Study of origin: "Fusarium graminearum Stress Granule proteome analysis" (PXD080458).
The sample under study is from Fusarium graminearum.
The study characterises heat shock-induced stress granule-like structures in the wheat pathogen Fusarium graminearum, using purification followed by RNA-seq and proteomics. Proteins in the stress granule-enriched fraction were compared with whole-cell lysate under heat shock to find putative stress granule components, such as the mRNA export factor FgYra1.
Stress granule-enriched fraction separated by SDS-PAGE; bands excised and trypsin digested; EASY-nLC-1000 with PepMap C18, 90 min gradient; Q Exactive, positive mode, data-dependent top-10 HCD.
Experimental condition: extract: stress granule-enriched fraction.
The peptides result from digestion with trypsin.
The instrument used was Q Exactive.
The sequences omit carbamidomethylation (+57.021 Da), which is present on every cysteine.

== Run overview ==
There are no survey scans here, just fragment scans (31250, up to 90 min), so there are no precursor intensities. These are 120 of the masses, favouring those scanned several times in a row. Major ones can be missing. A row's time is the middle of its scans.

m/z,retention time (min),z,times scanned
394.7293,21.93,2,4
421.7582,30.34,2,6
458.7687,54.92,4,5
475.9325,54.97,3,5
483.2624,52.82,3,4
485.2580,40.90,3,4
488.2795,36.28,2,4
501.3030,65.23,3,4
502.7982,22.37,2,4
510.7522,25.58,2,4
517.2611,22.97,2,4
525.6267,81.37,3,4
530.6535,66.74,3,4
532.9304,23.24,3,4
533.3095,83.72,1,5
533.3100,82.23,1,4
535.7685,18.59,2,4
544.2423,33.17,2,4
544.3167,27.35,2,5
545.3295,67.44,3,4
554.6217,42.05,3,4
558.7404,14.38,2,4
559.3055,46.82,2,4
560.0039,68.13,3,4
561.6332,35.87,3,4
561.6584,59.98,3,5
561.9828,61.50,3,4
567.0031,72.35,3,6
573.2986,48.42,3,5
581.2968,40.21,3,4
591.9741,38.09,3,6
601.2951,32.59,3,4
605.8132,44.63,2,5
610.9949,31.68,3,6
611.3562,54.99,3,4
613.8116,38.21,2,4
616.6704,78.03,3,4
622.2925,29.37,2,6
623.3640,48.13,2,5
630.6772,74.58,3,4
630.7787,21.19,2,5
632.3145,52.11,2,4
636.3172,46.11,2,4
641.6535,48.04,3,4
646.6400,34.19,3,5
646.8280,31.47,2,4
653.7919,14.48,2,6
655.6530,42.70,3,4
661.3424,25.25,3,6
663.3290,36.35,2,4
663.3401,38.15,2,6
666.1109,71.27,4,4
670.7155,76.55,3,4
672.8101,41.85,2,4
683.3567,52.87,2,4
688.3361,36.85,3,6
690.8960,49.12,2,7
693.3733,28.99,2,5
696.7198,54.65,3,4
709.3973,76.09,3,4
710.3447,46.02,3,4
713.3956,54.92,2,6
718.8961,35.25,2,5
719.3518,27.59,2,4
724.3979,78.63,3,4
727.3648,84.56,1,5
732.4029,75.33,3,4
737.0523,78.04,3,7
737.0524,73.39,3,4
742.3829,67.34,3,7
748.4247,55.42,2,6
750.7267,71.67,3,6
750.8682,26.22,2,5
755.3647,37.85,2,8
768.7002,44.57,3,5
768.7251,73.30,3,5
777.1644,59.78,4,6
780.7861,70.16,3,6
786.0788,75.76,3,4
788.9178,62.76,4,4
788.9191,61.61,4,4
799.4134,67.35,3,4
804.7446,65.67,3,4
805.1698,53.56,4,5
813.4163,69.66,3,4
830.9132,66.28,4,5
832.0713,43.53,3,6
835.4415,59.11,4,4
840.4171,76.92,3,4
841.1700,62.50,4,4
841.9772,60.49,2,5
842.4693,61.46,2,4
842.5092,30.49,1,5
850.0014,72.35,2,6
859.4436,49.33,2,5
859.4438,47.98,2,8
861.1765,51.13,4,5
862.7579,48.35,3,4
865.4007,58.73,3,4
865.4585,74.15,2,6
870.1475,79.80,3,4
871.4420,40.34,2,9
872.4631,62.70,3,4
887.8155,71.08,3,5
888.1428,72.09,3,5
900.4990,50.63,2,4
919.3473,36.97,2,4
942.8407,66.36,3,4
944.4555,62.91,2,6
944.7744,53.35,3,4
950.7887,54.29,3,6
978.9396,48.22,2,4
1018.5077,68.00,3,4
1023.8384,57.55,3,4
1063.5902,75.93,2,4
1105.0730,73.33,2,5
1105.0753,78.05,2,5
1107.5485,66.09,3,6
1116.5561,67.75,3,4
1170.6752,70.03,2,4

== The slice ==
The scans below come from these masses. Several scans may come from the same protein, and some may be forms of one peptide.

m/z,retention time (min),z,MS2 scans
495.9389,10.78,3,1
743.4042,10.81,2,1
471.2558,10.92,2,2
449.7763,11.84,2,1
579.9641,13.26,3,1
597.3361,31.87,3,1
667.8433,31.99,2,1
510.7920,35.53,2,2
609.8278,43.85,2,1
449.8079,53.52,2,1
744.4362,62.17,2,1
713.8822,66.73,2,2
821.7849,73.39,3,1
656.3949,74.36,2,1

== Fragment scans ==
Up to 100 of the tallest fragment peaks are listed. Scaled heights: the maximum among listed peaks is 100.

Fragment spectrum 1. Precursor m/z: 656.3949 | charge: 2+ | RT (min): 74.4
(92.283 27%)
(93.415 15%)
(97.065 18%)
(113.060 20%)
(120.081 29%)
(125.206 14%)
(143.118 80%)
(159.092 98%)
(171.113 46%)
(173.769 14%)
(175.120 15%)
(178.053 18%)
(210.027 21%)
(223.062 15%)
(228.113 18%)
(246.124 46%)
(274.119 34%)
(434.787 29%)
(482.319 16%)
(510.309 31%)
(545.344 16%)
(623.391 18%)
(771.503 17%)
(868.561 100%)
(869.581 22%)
Peak annotations:
  545.34 y4
  771.50 y6 +IL
  868.56 y7 +P
  434.79 y7++
  171.11 b2 +AV
  143.12 a2
  246.12 int(SW-CO)
  274.12 int(SW)
  510.31 int(WPIL)
  623.39 int(PILWL)
  159.09 immonium W
Shortlist:
  AVSWPILWLVK 75%
Source protein: NmrA-like domain-containing protein (FUG_LOCUS469519, A0A2H3HCR0, Gibberella zeae), if the peptide is right

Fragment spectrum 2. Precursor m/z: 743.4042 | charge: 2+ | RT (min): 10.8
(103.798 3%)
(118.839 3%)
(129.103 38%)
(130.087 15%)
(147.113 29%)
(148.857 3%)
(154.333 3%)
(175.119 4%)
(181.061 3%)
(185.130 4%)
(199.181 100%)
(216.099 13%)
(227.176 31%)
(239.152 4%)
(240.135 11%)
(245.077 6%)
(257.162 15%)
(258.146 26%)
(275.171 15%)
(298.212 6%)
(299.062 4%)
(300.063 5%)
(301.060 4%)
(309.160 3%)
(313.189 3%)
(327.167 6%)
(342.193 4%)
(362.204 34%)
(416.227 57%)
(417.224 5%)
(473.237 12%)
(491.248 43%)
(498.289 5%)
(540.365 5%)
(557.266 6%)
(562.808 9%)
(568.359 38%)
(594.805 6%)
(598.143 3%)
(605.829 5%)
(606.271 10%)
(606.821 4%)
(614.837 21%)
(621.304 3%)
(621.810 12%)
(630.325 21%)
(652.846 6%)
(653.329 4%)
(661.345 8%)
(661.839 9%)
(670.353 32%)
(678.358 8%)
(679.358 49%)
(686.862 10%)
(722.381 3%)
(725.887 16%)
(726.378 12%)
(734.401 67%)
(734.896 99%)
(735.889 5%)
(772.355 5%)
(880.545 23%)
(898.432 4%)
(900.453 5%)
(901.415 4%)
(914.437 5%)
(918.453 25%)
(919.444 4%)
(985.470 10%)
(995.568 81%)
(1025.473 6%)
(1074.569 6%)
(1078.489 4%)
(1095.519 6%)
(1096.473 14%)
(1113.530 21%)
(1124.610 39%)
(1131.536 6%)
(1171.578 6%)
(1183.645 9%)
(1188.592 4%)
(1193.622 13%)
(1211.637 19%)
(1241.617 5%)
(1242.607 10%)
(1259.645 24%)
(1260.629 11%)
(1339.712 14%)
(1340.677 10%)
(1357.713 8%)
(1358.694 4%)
Peak annotations:
  147.11 y1 +K
  275.17 y2 +Q
  362.20 y3 +S
  491.25 y4 +E
  606.27 y5 +D
  918.45 y8 +PSK
  1074.57 y9 +R
  1188.59 y10 +N
  594.81 y10++
  1259.65 y11 +A
  630.33 y11++
  686.86 y12++ +I
  227.18 b2 +LI
  298.21 b3 +A
  568.36 b5 +NR
  880.55 b8 +PSK
  995.57 b9 +D
  498.29 b9++
  1124.61 b10 +E
  562.81 b10++
  1211.64 b11 +S
  1339.71 b12 +Q
  670.35 b12++
  129.10 y1-H2O
  130.09 y1-NH3
  257.16 y2-H2O
  258.15 y2-NH3
  473.24 y4-H2O
  900.45 y8-H2O
  901.42 y8-NH3
  1171.58 y10-NH3
  1241.62 y11-H2O
  1242.61 y11-NH3
  621.30 y11-H2O++
  621.81 y11-NH3++
  678.36 y12-NH3++
  1193.62 b11-H2O
  661.35 b12-H2O++
  661.84 b12-NH3++
  199.18 a2
  540.37 a5
  1183.65 a11
  734.40 parent-H2O++
  734.90 parent-NH3++
  185.13 int(IA)
  216.10 int(SQ)
  245.08 int(DE)
  313.19 int(PSK)
  342.19 int(ANR)
Shortlist:
  LIANRPSKDESQK 99%
Source protein: Methylenetetrahydrofolate dehydrogenase [NAD(+)] (FUG_LOCUS431792, A0A4E9EFZ1, Gibberella zeae)

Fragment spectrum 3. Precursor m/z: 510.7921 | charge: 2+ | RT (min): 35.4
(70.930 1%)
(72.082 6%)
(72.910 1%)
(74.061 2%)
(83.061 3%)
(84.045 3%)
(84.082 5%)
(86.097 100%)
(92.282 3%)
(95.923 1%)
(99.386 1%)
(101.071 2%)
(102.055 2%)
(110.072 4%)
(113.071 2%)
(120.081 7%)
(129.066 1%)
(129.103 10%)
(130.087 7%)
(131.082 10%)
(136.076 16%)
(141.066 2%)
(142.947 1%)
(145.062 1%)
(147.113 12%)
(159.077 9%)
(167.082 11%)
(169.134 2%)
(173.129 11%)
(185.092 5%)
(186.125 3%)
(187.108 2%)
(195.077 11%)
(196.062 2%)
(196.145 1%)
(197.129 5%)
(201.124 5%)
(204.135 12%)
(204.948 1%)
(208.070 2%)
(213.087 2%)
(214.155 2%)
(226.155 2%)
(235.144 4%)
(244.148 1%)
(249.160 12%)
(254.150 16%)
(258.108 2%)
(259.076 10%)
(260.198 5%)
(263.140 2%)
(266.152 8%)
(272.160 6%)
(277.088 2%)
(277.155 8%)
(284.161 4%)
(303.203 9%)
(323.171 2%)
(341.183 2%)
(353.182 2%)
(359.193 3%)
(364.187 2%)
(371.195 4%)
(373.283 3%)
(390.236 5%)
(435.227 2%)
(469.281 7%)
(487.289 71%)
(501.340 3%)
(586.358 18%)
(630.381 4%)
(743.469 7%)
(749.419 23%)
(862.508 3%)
Peak annotations:
  147.11 y1 +K
  204.14 y2 +G
  303.20 y3 +V
  390.24 y4 +S
  487.29 y5 +P
  244.15 y5++
  586.36 y6 +V
  749.42 y7 +Y
  862.51 y8 +I
  159.08 b2 +AS
  272.16 b3 +I
  435.23 b4 +Y
  129.10 y1-H2O
  130.09 y1-NH3
  186.13 y2-H2O
  187.11 y2-NH3
  469.28 y5-H2O
  235.14 y5-H2O++
  141.07 b2-H2O
  254.15 b3-H2O
  131.08 a2
  167.08 int(PS-H2O)
  169.13 int(VP-CO)
  173.13 int(SI-CO)
  185.09 int(PS)
  197.13 int(VP)
  201.12 int(SI)
  249.16 int(IY-CO)
  263.14 int(YV)
  266.15 int(VPS-H2O)
  277.16 int(IY)
  284.16 int(VPS)
  341.18 int(PSVG)
  364.19 int(SIY)
  72.08 immonium V
  84.08 immonium K-NH3
  86.10 immonium L/I
  136.08 immonium Y
Shortlist:
  ASIYVPSVGK 99%
Source protein: Methylenetetrahydrofolate dehydrogenase [NAD(+)] (FUG_LOCUS431792, A0A4E9EFZ1, Gibberella zeae)
Probably co-isolated: EM(ox)LEQIIK, 2+, precursor 510.28. Ions: y2 260.20, b2 277.09, y3 373.28, y4 501.34, y5 630.38, y6 743.47

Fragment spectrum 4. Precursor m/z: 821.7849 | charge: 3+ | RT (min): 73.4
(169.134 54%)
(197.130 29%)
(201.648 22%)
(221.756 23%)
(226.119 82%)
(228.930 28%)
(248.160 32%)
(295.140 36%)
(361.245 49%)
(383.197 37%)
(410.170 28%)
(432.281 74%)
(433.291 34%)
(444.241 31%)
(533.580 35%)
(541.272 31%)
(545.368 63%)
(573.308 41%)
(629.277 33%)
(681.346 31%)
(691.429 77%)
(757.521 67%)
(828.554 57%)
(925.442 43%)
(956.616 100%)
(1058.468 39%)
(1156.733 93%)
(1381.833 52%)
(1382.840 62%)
Peak annotations:
  248.16 y2 +TK
  361.25 y3 +L
  432.28 y4 +A
  545.37 y5 +I
  757.52 y7 +LV
  828.55 y8 +A
  956.62 y9 +Q
  1156.73 y11 +SL
  1381.83 y13 +PQ
  691.43 y13++
  541.27 b6
  169.13 int(PV-CO)
  197.13 int(PV)
  226.12 int(PQ)
  1382.84 y13 isotope
Shortlist:
  GTPVEGAAANVDPQSLQALVIALTK 90%
Source protein: C2H2-type domain-containing protein (FUG_LOCUS356144, A0A2H3G3X6, Gibberella zeae)

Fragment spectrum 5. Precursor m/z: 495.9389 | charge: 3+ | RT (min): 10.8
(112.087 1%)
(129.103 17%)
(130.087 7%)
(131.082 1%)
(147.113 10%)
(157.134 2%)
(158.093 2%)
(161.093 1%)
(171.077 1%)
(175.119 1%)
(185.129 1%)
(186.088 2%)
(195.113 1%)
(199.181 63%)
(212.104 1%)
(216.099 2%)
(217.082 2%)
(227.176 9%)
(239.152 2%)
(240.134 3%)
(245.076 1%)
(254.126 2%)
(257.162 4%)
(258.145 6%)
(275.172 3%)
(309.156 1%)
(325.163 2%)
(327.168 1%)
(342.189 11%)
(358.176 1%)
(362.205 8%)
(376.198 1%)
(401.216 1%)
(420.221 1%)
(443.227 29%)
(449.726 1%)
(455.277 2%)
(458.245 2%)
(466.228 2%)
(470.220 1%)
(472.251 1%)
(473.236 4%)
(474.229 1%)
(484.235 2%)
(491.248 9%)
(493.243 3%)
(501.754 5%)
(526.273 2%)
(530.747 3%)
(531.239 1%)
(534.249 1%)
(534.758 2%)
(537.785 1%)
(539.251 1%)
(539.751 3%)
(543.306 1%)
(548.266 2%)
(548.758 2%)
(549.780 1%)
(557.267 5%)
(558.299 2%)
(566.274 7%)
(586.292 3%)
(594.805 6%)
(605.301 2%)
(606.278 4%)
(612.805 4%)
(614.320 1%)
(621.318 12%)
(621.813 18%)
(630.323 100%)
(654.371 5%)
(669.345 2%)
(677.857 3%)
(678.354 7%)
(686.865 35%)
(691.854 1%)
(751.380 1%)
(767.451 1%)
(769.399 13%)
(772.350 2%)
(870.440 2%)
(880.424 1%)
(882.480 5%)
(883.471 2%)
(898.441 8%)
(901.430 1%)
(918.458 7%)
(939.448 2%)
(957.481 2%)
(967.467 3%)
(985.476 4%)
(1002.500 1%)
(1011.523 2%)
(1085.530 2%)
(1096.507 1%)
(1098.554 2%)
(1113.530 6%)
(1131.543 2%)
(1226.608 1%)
Same neutral mass as scan 2, at another charge and at about the same time. Recurring here: that scan's y2, y3, y4, y5, y8, y10++, y11++ and y12++.
Peak annotations:
  147.11 y1 +K
  275.17 y2 +Q
  362.21 y3 +S
  491.25 y4 +E
  606.28 y5 +D
  918.46 y8 +PSK
  537.79 y9++ +R
  594.81 y10++ +N
  630.32 y11++ +A
  686.87 y12++ +I
  458.25 y12+++
  227.18 b2 +LI
  129.10 y1-H2O
  130.09 y1-NH3
  257.16 y2-H2O
  258.15 y2-NH3
  473.24 y4-H2O
  901.43 y8-NH3
  586.29 y10-NH3++
  621.32 y11-H2O++
  621.81 y11-NH3++
  677.86 y12-H2O++
  678.35 y12-NH3++
  199.18 a2
  157.13 int(IA-CO)
  158.09 int(AN-CO)
  185.13 int(IA)
  186.09 int(AN)
  216.10 int(SQ)
  217.08 int(ES)
  245.08 int(DE)
  342.19 int(ANR)
  455.28 int(IANR)
  112.09 immonium R-NH3
Shortlist:
  LIANRPSKDESQK 99%
Source protein: Methylenetetrahydrofolate dehydrogenase [NAD(+)] (FUG_LOCUS431792, A0A4E9EFZ1, Gibberella zeae)

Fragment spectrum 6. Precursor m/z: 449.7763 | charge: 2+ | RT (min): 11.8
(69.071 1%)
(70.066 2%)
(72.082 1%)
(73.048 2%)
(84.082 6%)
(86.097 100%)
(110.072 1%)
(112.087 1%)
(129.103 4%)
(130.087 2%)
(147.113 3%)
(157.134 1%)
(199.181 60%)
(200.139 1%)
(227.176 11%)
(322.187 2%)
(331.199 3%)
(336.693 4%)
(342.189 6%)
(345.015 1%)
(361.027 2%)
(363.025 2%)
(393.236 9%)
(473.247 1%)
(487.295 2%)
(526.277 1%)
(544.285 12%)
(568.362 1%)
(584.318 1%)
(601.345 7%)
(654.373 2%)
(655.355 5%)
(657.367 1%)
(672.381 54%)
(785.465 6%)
Compared with scan 2, this peptide measures about 587.26 Da lighter. Recurring here: scan 2's b2, b5 and y1. Moved by the same mass, divided by the ion's charge: that scan's y8 to 331.20 (y3 here), y10 to 601.35 (y5 here), y11 to 672.38 (y6 here), y11++ to 336.69 (y6++ here), y12++ to 393.24 (y7++ here).
Peak annotations:
  147.11 y1 +K
  331.20 y3 +PS
  487.30 y4 +R
  601.35 y5 +N
  672.38 y6 +A
  336.69 y6++
  785.47 y7 +I
  393.24 y7++
  227.18 b2 +LI
  568.36 b5 +ANR
  129.10 y1-H2O
  130.09 y1-NH3
  584.32 y5-NH3
  654.37 y6-H2O
  655.36 y6-NH3
  199.18 a2
  342.19 int(ANR)
  70.07 immonium P
  84.08 immonium K-NH3
  86.10 immonium L/I
  112.09 immonium R-NH3
Shortlist:
  LIANRPSK 99%
Source protein: Methylenetetrahydrofolate dehydrogenase [NAD(+)] (FUG_LOCUS431792, A0A4E9EFZ1, Gibberella zeae)

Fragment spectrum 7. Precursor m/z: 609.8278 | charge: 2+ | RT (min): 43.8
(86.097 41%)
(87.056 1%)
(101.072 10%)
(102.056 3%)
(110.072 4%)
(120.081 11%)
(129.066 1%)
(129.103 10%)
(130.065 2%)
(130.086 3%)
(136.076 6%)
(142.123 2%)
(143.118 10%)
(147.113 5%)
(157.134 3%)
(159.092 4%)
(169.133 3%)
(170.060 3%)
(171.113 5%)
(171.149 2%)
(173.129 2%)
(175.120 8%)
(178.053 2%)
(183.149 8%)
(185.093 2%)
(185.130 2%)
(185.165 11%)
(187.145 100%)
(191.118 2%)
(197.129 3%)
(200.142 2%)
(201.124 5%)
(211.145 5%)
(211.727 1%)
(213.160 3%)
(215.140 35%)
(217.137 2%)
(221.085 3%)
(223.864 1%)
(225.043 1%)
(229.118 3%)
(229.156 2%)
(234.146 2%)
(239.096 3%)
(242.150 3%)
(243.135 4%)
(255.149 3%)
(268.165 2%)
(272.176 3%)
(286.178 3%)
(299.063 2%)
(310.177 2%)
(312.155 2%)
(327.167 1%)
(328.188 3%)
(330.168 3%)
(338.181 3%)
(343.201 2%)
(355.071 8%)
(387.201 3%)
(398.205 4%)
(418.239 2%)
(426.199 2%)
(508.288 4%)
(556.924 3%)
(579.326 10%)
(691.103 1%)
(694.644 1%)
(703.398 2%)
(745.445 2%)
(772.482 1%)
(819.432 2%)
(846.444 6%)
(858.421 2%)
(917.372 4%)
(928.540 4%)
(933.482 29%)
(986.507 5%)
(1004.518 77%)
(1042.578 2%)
Peak annotations: none made
Shortlist: none found

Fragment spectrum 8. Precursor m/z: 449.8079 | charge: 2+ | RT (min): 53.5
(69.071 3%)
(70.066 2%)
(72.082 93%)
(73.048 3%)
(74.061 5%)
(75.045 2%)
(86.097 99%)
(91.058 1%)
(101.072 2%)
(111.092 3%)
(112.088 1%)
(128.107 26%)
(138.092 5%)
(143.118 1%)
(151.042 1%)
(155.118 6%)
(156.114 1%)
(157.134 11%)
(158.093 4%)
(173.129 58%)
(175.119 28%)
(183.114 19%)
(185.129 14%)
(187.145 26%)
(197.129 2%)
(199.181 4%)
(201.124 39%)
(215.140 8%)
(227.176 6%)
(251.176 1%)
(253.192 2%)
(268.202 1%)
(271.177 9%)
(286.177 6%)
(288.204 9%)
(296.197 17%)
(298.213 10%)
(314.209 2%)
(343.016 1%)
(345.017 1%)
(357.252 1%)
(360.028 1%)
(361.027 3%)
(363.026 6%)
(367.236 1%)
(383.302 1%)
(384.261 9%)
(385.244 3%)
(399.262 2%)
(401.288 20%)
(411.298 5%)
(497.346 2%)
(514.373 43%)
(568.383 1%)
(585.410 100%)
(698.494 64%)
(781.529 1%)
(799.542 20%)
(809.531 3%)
Peak annotations:
  175.12 y1 +R
  288.20 y2 +L
  401.29 y3 +L
  514.37 y4 +I
  585.41 y5 +A
  698.49 y6 +I
  799.54 y7 +T
  201.12 b2 +VT
  314.21 b3 +I
  385.24 b4 +A
  158.09 y1-NH3
  271.18 y2-NH3
  384.26 y3-NH3
  497.35 y4-NH3
  568.38 y5-NH3
  781.53 y7-H2O
  183.11 b2-H2O
  296.20 b3-H2O
  367.24 b4-H2O
  173.13 a2
  357.25 a4
  157.13 int(IA-CO)
  185.13 int(IA)
  187.15 int(TI-CO)
  197.13 int(TI-H2O)
  199.18 int(IL-CO)
  215.14 int(TI)
  227.18 int(IL)
  286.18 int(TIA)
  298.21 int(IAI)
  399.26 int(TIAI)
  411.30 int(IAIL)
  72.08 immonium V
  74.06 immonium T
  86.10 immonium L/I
  112.09 immonium R-NH3
Shortlist:
  VTIAILLR 99%
Source protein: Methylenetetrahydrofolate dehydrogenase [NAD(+)] (FUG_LOCUS431792, A0A4E9EFZ1, Gibberella zeae)

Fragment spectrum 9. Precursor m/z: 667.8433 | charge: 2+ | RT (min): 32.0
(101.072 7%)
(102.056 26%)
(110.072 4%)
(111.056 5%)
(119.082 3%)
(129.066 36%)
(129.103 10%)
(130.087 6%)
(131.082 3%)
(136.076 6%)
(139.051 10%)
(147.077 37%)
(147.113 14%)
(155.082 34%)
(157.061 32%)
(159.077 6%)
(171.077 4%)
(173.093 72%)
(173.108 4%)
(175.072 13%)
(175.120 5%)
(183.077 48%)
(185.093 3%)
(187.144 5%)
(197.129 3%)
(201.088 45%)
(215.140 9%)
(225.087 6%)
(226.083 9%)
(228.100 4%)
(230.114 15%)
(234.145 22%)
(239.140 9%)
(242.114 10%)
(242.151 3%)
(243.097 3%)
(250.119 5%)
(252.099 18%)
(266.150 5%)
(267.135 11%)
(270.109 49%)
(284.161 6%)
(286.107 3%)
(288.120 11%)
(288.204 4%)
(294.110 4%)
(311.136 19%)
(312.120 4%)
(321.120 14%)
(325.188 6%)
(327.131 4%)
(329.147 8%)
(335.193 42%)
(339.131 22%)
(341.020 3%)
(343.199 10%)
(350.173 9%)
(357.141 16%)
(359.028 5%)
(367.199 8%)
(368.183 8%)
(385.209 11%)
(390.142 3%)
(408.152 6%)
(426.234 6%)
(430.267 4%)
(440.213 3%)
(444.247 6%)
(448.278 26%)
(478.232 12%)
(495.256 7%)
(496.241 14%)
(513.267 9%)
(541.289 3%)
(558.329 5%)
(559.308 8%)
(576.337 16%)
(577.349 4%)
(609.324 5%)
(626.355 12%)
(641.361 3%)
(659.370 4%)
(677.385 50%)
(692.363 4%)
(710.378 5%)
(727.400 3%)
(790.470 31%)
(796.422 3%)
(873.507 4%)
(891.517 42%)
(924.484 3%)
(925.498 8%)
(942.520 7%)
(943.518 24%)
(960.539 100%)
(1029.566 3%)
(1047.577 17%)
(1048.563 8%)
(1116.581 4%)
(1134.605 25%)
Peak annotations: none made
Shortlist: no peptide assigned

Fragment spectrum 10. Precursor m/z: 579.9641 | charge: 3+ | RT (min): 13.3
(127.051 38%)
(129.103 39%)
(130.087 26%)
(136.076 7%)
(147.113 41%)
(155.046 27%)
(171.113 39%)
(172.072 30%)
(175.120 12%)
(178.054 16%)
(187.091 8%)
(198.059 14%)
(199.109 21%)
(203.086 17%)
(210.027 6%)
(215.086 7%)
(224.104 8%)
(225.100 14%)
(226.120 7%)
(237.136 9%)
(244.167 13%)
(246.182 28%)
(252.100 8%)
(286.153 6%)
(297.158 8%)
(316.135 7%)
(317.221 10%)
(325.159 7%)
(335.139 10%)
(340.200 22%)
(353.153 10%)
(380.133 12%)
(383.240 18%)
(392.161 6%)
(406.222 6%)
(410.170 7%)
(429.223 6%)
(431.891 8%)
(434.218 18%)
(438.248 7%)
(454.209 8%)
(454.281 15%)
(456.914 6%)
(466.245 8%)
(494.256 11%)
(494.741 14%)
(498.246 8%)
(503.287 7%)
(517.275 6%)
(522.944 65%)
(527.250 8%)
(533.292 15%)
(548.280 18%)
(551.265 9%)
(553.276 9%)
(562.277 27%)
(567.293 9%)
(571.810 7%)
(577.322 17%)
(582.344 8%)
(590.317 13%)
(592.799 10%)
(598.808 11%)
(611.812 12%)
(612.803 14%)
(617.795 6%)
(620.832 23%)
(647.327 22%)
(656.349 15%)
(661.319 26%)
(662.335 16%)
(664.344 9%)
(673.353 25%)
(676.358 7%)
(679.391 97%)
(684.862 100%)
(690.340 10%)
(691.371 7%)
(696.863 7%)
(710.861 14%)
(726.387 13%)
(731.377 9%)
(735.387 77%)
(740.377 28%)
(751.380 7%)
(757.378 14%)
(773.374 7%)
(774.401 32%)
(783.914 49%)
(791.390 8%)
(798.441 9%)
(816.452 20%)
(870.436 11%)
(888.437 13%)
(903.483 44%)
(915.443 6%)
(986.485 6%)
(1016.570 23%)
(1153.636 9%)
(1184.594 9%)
Peak annotations:
  147.11 y1 +K
  246.18 y2 +V
  383.24 y3 +H
  454.28 y4 +A
  582.34 y5 +Q
  679.39 y6 +P
  340.20 y6++
  816.45 y7 +H
  903.48 y8 +S
  1016.57 y9 +L
  1153.64 y10 +H
  577.32 y10++
  620.83 y11++ +S
  656.35 y12++ +A
  684.86 y13++ +G
  735.39 y14++ +T
  783.91 y15++ +P
  522.94 y15+++
  172.07 b2 +GN
  129.10 y1-H2O
  130.09 y1-NH3
  726.39 y14-H2O++
  155.05 b2-NH3
  252.10 b3-NH3
  410.17 b5-NH3
  353.15 b8-NH3++
  171.11 int(PT-CO)
  199.11 int(PT)
  225.10 int(SH)
  226.12 int(PQ)
  237.14 int(HV)
  297.16 int(PQA)
  434.22 int(HPQA)
Shortlist:
  GNPTGASHLSHPQAHVK 99%
Source protein: C2H2-type domain-containing protein (FUG_LOCUS356144, A0A2H3G3X6, Gibberella zeae)

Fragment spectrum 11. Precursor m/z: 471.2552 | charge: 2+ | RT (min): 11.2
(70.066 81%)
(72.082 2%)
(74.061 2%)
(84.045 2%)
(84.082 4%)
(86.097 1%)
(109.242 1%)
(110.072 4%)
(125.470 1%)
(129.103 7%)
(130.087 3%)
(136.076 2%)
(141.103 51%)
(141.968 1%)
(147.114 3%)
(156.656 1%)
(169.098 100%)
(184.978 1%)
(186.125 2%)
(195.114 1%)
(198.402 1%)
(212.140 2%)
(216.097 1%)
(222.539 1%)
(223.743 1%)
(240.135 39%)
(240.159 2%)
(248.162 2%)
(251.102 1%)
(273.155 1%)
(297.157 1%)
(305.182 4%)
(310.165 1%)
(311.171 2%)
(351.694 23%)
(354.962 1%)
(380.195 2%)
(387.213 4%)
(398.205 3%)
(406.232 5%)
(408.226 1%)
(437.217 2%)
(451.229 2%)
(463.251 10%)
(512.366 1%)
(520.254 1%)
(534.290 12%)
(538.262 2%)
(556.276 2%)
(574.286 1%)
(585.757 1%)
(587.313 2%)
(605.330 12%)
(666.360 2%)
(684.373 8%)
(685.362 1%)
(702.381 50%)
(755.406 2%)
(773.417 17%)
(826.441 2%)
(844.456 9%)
Peak annotations:
  147.11 y1 +K
  248.16 y2 +T
  305.18 y3 +G
  406.23 y4 +T
  463.25 y5 +G
  534.29 y6 +A
  605.33 y7 +A
  702.38 y8 +P
  351.69 y8++
  773.42 y9 +A
  387.21 y9++
  844.46 y10 +A
  169.10 b2 +PA
  240.14 b3 +A
  408.23 b5 +PA
  129.10 y1-H2O
  130.09 y1-NH3
  587.31 y7-H2O
  684.37 y8-H2O
  755.41 y9-H2O
  826.44 y10-H2O
  141.10 a2
  212.14 a3
  216.10 int(GTG)
  297.16 int(PAAG)
  311.17 int(AAPA)
  398.21 int(PAAGT)
  70.07 immonium P
  74.06 immonium T
  84.08 immonium K-NH3
Shortlist:
  PAAPAAGTGTK 99%
Source protein: C2H2-type domain-containing protein (FUG_LOCUS356144, A0A2H3G3X6, Gibberella zeae)

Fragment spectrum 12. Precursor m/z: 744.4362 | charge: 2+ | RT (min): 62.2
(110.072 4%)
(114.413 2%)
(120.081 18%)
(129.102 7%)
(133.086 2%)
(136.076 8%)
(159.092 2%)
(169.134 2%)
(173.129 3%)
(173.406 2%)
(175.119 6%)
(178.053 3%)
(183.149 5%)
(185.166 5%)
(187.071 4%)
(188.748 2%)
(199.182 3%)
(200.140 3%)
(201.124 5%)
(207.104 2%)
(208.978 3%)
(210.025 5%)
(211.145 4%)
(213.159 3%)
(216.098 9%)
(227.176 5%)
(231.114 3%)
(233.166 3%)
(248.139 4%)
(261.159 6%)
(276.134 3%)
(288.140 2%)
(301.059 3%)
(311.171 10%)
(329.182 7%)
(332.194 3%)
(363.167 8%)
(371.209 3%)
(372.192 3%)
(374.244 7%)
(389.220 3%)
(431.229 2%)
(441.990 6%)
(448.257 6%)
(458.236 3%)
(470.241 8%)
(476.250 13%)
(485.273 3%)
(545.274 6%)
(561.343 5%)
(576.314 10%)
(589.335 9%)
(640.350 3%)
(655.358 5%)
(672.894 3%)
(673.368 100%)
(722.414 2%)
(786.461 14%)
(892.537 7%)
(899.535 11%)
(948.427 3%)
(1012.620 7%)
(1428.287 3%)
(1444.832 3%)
Peak annotations:
  332.19 y3 +QGK
  576.31 y5 +PF
  673.37 y6 +P
  899.54 y8 +IL
  1012.62 y9 +I
  201.12 b2 +LS
  329.18 b3 +Q
  476.25 b4 +F
  589.34 b5 +I
  129.10 y1-H2O
  311.17 b3-H2O
  458.24 b4-H2O
  173.13 a2
  448.26 a4
  561.34 a5
  183.15 int(LP-CO)
  199.18 int(II-CO)
  211.15 int(LP)
  216.10 int(SQ)
  227.18 int(II)
  233.17 int(FI-CO)
  248.14 int(QF-CO)
  261.16 int(FI)
  276.13 int(QF)
  363.17 int(SQF)
  374.24 int(FII)
  389.22 int(QFI)
  470.24 int(PPFQ)
  120.08 immonium F
Shortlist:
  LSQFIILPPFQGK 99%
Source protein: Histone acetyltransferase type B catalytic subunit (HAT1, Q4I6A4, Gibberella zeae)

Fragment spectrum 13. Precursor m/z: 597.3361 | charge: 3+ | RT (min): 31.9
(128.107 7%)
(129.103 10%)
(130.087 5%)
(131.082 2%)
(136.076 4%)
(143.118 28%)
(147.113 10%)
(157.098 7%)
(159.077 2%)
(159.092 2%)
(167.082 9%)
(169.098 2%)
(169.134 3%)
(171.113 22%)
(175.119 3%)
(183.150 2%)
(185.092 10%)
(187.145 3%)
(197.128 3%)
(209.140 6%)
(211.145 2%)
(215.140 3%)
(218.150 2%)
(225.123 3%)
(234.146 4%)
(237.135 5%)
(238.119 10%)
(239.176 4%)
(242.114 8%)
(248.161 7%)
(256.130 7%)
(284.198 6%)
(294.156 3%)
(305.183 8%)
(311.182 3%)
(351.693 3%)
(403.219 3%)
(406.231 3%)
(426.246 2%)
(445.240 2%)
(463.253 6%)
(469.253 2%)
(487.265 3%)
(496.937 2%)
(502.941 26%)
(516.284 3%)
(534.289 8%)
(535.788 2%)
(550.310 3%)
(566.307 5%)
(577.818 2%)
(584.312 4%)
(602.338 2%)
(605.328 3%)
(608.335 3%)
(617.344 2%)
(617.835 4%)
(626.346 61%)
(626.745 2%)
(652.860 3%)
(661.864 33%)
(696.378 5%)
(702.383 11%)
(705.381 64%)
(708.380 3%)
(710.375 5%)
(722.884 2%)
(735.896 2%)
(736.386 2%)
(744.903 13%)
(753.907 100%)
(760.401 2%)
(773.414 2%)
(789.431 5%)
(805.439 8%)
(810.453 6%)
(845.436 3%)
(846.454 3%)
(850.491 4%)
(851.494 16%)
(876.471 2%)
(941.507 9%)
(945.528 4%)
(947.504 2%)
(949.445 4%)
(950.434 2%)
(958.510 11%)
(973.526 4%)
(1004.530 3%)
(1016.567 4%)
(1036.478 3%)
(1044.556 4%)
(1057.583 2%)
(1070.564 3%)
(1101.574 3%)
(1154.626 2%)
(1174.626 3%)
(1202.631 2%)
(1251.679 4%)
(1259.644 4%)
Relative to scan 11, the neutral mass is about 848.49 Da heavier. Shared peaks include scan 11's y3, y4, y5, y6, y7, y8, y8++ and y9.
Peak annotations:
  147.11 y1 +K
  248.16 y2 +T
  305.18 y3 +G
  406.23 y4 +T
  463.25 y5 +G
  534.29 y6 +A
  605.33 y7 +A
  702.38 y8 +P
  351.69 y8++
  773.41 y9 +A
  941.51 y11 +PA
  1154.63 y13 +GR
  577.82 y13++
  1251.68 y14 +P
  626.35 y14++
  661.86 y15++ +A
  705.38 y16++ +S
  753.91 y17++ +P
  502.94 y17+++
  810.45 y18++ +L
  171.11 b2 +GI
  284.20 b3 +L
  129.10 y1-H2O
  130.09 y1-NH3
  445.24 y5-H2O
  516.28 y6-H2O
  617.34 y14-H2O++
  617.84 y14-NH3++
  652.86 y15-H2O++
  696.38 y16-H2O++
  744.90 y17-H2O++
  143.12 a2
  131.08 int(SA-CO)
  157.10 int(PS-CO)
  159.08 int(SA)
  167.08 int(PS-H2O)
  169.10 int(AP)
  183.15 int(LP-CO)
  185.09 int(PS)
  211.15 int(LP)
  238.12 int(PSA-H2O)
  256.13 int(PSA)
  311.18 int(PGR)
  550.31 int(PGRPAA)
  566.31 int(PSAPGR)
Shortlist:
  GILPSAPGRPAAPAAGTGTK 99%
Source protein: C2H2-type domain-containing protein (FUG_LOCUS356144, A0A2H3G3X6, Gibberella zeae)

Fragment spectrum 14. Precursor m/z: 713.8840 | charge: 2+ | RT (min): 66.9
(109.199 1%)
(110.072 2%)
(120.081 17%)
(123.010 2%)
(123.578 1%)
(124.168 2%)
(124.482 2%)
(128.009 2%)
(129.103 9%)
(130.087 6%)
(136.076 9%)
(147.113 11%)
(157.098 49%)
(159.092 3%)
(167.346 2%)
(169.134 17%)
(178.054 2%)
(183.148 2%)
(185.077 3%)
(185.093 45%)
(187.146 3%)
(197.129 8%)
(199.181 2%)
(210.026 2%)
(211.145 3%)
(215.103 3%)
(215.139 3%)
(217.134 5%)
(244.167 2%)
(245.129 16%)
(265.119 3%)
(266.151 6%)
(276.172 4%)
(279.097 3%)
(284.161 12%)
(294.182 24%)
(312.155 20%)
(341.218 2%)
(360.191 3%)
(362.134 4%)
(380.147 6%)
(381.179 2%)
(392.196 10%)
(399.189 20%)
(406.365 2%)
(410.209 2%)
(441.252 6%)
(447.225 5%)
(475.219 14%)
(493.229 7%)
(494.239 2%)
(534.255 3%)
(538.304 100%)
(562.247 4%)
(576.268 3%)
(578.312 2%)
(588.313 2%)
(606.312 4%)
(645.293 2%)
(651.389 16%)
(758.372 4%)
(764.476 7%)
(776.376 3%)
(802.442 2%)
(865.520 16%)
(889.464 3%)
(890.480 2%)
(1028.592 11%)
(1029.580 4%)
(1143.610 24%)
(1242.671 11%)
Peak annotations:
  147.11 y1 +K
  294.18 y2 +F
  441.25 y3 +F
  538.30 y4 +P
  651.39 y5 +L
  764.48 y6 +L
  865.52 y7 +T
  1028.59 y8 +Y
  1143.61 y9 +D
  1242.67 y10 +V
  185.09 b2 +SP
  284.16 b3 +V
  399.19 b4 +D
  562.25 b5 +Y
  889.46 b8 +TLL
  129.10 y1-H2O
  130.09 y1-NH3
  276.17 y2-H2O
  266.15 b3-H2O
  381.18 b4-H2O
  645.29 b6-H2O
  758.37 b7-H2O
  157.10 a2
  534.26 a5
  169.13 int(PV-CO)
  183.15 int(LP-CO)
  187.15 int(TL-CO)
  197.13 int(PV)
  211.15 int(LP)
  215.10 int(VD)
  215.14 int(TL)
  217.13 int(PF-CO)
  245.13 int(PF)
  265.12 int(YT)
  279.10 int(DY)
  312.16 int(PVD)
  362.13 int(DYT-H2O)
  380.15 int(DYT)
  392.20 int(PFF)
  475.22 int(PVDY)
  493.23 int(DYTL)
  576.27 int(PVDYT)
  120.08 immonium F
  136.08 immonium Y
Shortlist:
  SPVDYTLLPFFK 99%
Source protein: LAGLIDADG endonuclease (iorf312, A0A3T1FZB2, Gibberella zeae)

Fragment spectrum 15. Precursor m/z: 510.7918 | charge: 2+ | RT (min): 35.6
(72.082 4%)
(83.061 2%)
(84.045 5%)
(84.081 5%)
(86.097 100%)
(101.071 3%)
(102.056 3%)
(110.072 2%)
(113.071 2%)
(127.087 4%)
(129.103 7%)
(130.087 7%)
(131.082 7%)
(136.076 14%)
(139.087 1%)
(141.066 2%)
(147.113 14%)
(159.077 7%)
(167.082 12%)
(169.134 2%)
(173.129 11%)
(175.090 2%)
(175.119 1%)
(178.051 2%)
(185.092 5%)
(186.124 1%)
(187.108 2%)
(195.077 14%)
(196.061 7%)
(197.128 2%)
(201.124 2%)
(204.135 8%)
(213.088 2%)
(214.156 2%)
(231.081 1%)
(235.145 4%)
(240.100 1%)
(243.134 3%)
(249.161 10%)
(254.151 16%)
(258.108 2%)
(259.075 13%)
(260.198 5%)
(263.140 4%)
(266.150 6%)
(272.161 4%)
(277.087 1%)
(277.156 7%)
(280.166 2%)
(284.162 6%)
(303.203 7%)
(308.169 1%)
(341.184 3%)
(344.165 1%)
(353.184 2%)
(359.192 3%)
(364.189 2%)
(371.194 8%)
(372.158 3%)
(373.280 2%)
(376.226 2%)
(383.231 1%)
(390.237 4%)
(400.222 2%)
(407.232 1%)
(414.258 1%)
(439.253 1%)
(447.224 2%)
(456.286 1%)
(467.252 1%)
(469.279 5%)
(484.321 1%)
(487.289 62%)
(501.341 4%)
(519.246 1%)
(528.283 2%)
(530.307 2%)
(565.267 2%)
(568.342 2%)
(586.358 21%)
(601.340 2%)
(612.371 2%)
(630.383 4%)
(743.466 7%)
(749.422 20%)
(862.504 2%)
Same precursor as scan 3 and at about the same time. Shared peaks include that scan's y1, y2, y3, y4, y5, y6, y7 and y8.
Peak annotations:
  147.11 y1 +K
  204.14 y2 +G
  303.20 y3 +V
  390.24 y4 +S
  487.29 y5 +P
  586.36 y6 +V
  749.42 y7 +Y
  862.50 y8 +I
  159.08 b2 +AS
  272.16 b3 +I
  129.10 y1-H2O
  130.09 y1-NH3
  186.12 y2-H2O
  187.11 y2-NH3
  469.28 y5-H2O
  235.15 y5-H2O++
  568.34 y6-H2O
  141.07 b2-H2O
  254.15 b3-H2O
  131.08 a2
  167.08 int(PS-H2O)
  169.13 int(VP-CO)
  173.13 int(SI-CO)
  185.09 int(PS)
  197.13 int(VP)
  201.12 int(SI)
  249.16 int(IY-CO)
  263.14 int(YV)
  266.15 int(VPS-H2O)
  277.16 int(IY)
  284.16 int(VPS)
  341.18 int(PSVG)
  364.19 int(SIY)
  376.23 int(IYV)
  383.23 int(VPSV)
  447.22 int(YVPS)
  72.08 immonium V
  84.08 immonium K-NH3
  86.10 immonium L/I
  136.08 immonium Y
Shortlist:
  ASIYVPSVGK 99%
Source protein: Methylenetetrahydrofolate dehydrogenase [NAD(+)] (FUG_LOCUS431792, A0A4E9EFZ1, Gibberella zeae)
Probably co-isolated: EM(ox)LEQIIK, 2+, precursor 510.28. Ions: y2 260.20, b2 277.09, y3 373.28, y4 501.34, y5 630.38, y6 743.47

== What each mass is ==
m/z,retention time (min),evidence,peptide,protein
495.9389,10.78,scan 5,LIANRPSKDESQK,Methylenetetrahydrofolate dehydrogenase [NAD(+)] (A0A4E9EFZ1)
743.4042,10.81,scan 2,LIANRPSKDESQK,Methylenetetrahydrofolate dehydrogenase [NAD(+)] (A0A4E9EFZ1)
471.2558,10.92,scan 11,PAAPAAGTGTK,C2H2-type domain-containing protein (A0A2H3G3X6)
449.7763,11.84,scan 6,LIANRPSK,Methylenetetrahydrofolate dehydrogenase [NAD(+)] (A0A4E9EFZ1)
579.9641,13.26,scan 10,GNPTGASHLSHPQAHVK,C2H2-type domain-containing protein (A0A2H3G3X6)
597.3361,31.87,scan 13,GILPSAPGRPAAPAAGTGTK,C2H2-type domain-containing protein (A0A2H3G3X6)
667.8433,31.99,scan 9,unknown,-
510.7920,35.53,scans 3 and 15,ASIYVPSVGK,Methylenetetrahydrofolate dehydrogenase [NAD(+)] (A0A4E9EFZ1)
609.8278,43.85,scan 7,unknown,-
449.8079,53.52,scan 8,VTIAILLR,Methylenetetrahydrofolate dehydrogenase [NAD(+)] (A0A4E9EFZ1)
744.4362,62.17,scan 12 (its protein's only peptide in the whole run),LSQFIILPPFQGK,HAT1 (rests on one peptide)
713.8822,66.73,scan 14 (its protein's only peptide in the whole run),SPVDYTLLPFFK,iorf312 (rests on one peptide)
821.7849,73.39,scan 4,GTPVEGAAANVDPQSLQALVIALTK,C2H2-type domain-containing protein (A0A2H3G3X6)
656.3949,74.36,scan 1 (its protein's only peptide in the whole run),AVSWPILWLVK (uncertain),"NmrA-like domain-containing protein (A0A2H3HCR0), if the peptide is right (rests on one peptide)"

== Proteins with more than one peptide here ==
- Scans 2, 3, 5, 6, 8 and 15: 4 peptides of Methylenetetrahydrofolate dehydrogenase [NAD(+)] (FUG_LOCUS431792, A0A4E9EFZ1, Gibberella zeae). These scans cover residues 353-370 and 375-387 of its 399 residues.
- Scans 4, 10, 11 and 13: 4 peptides of C2H2-type domain-containing protein (FUG_LOCUS356144, A0A2H3G3X6, Gibberella zeae). These scans cover residues 190-209, 277-293 and 824-848 of its 980 residues.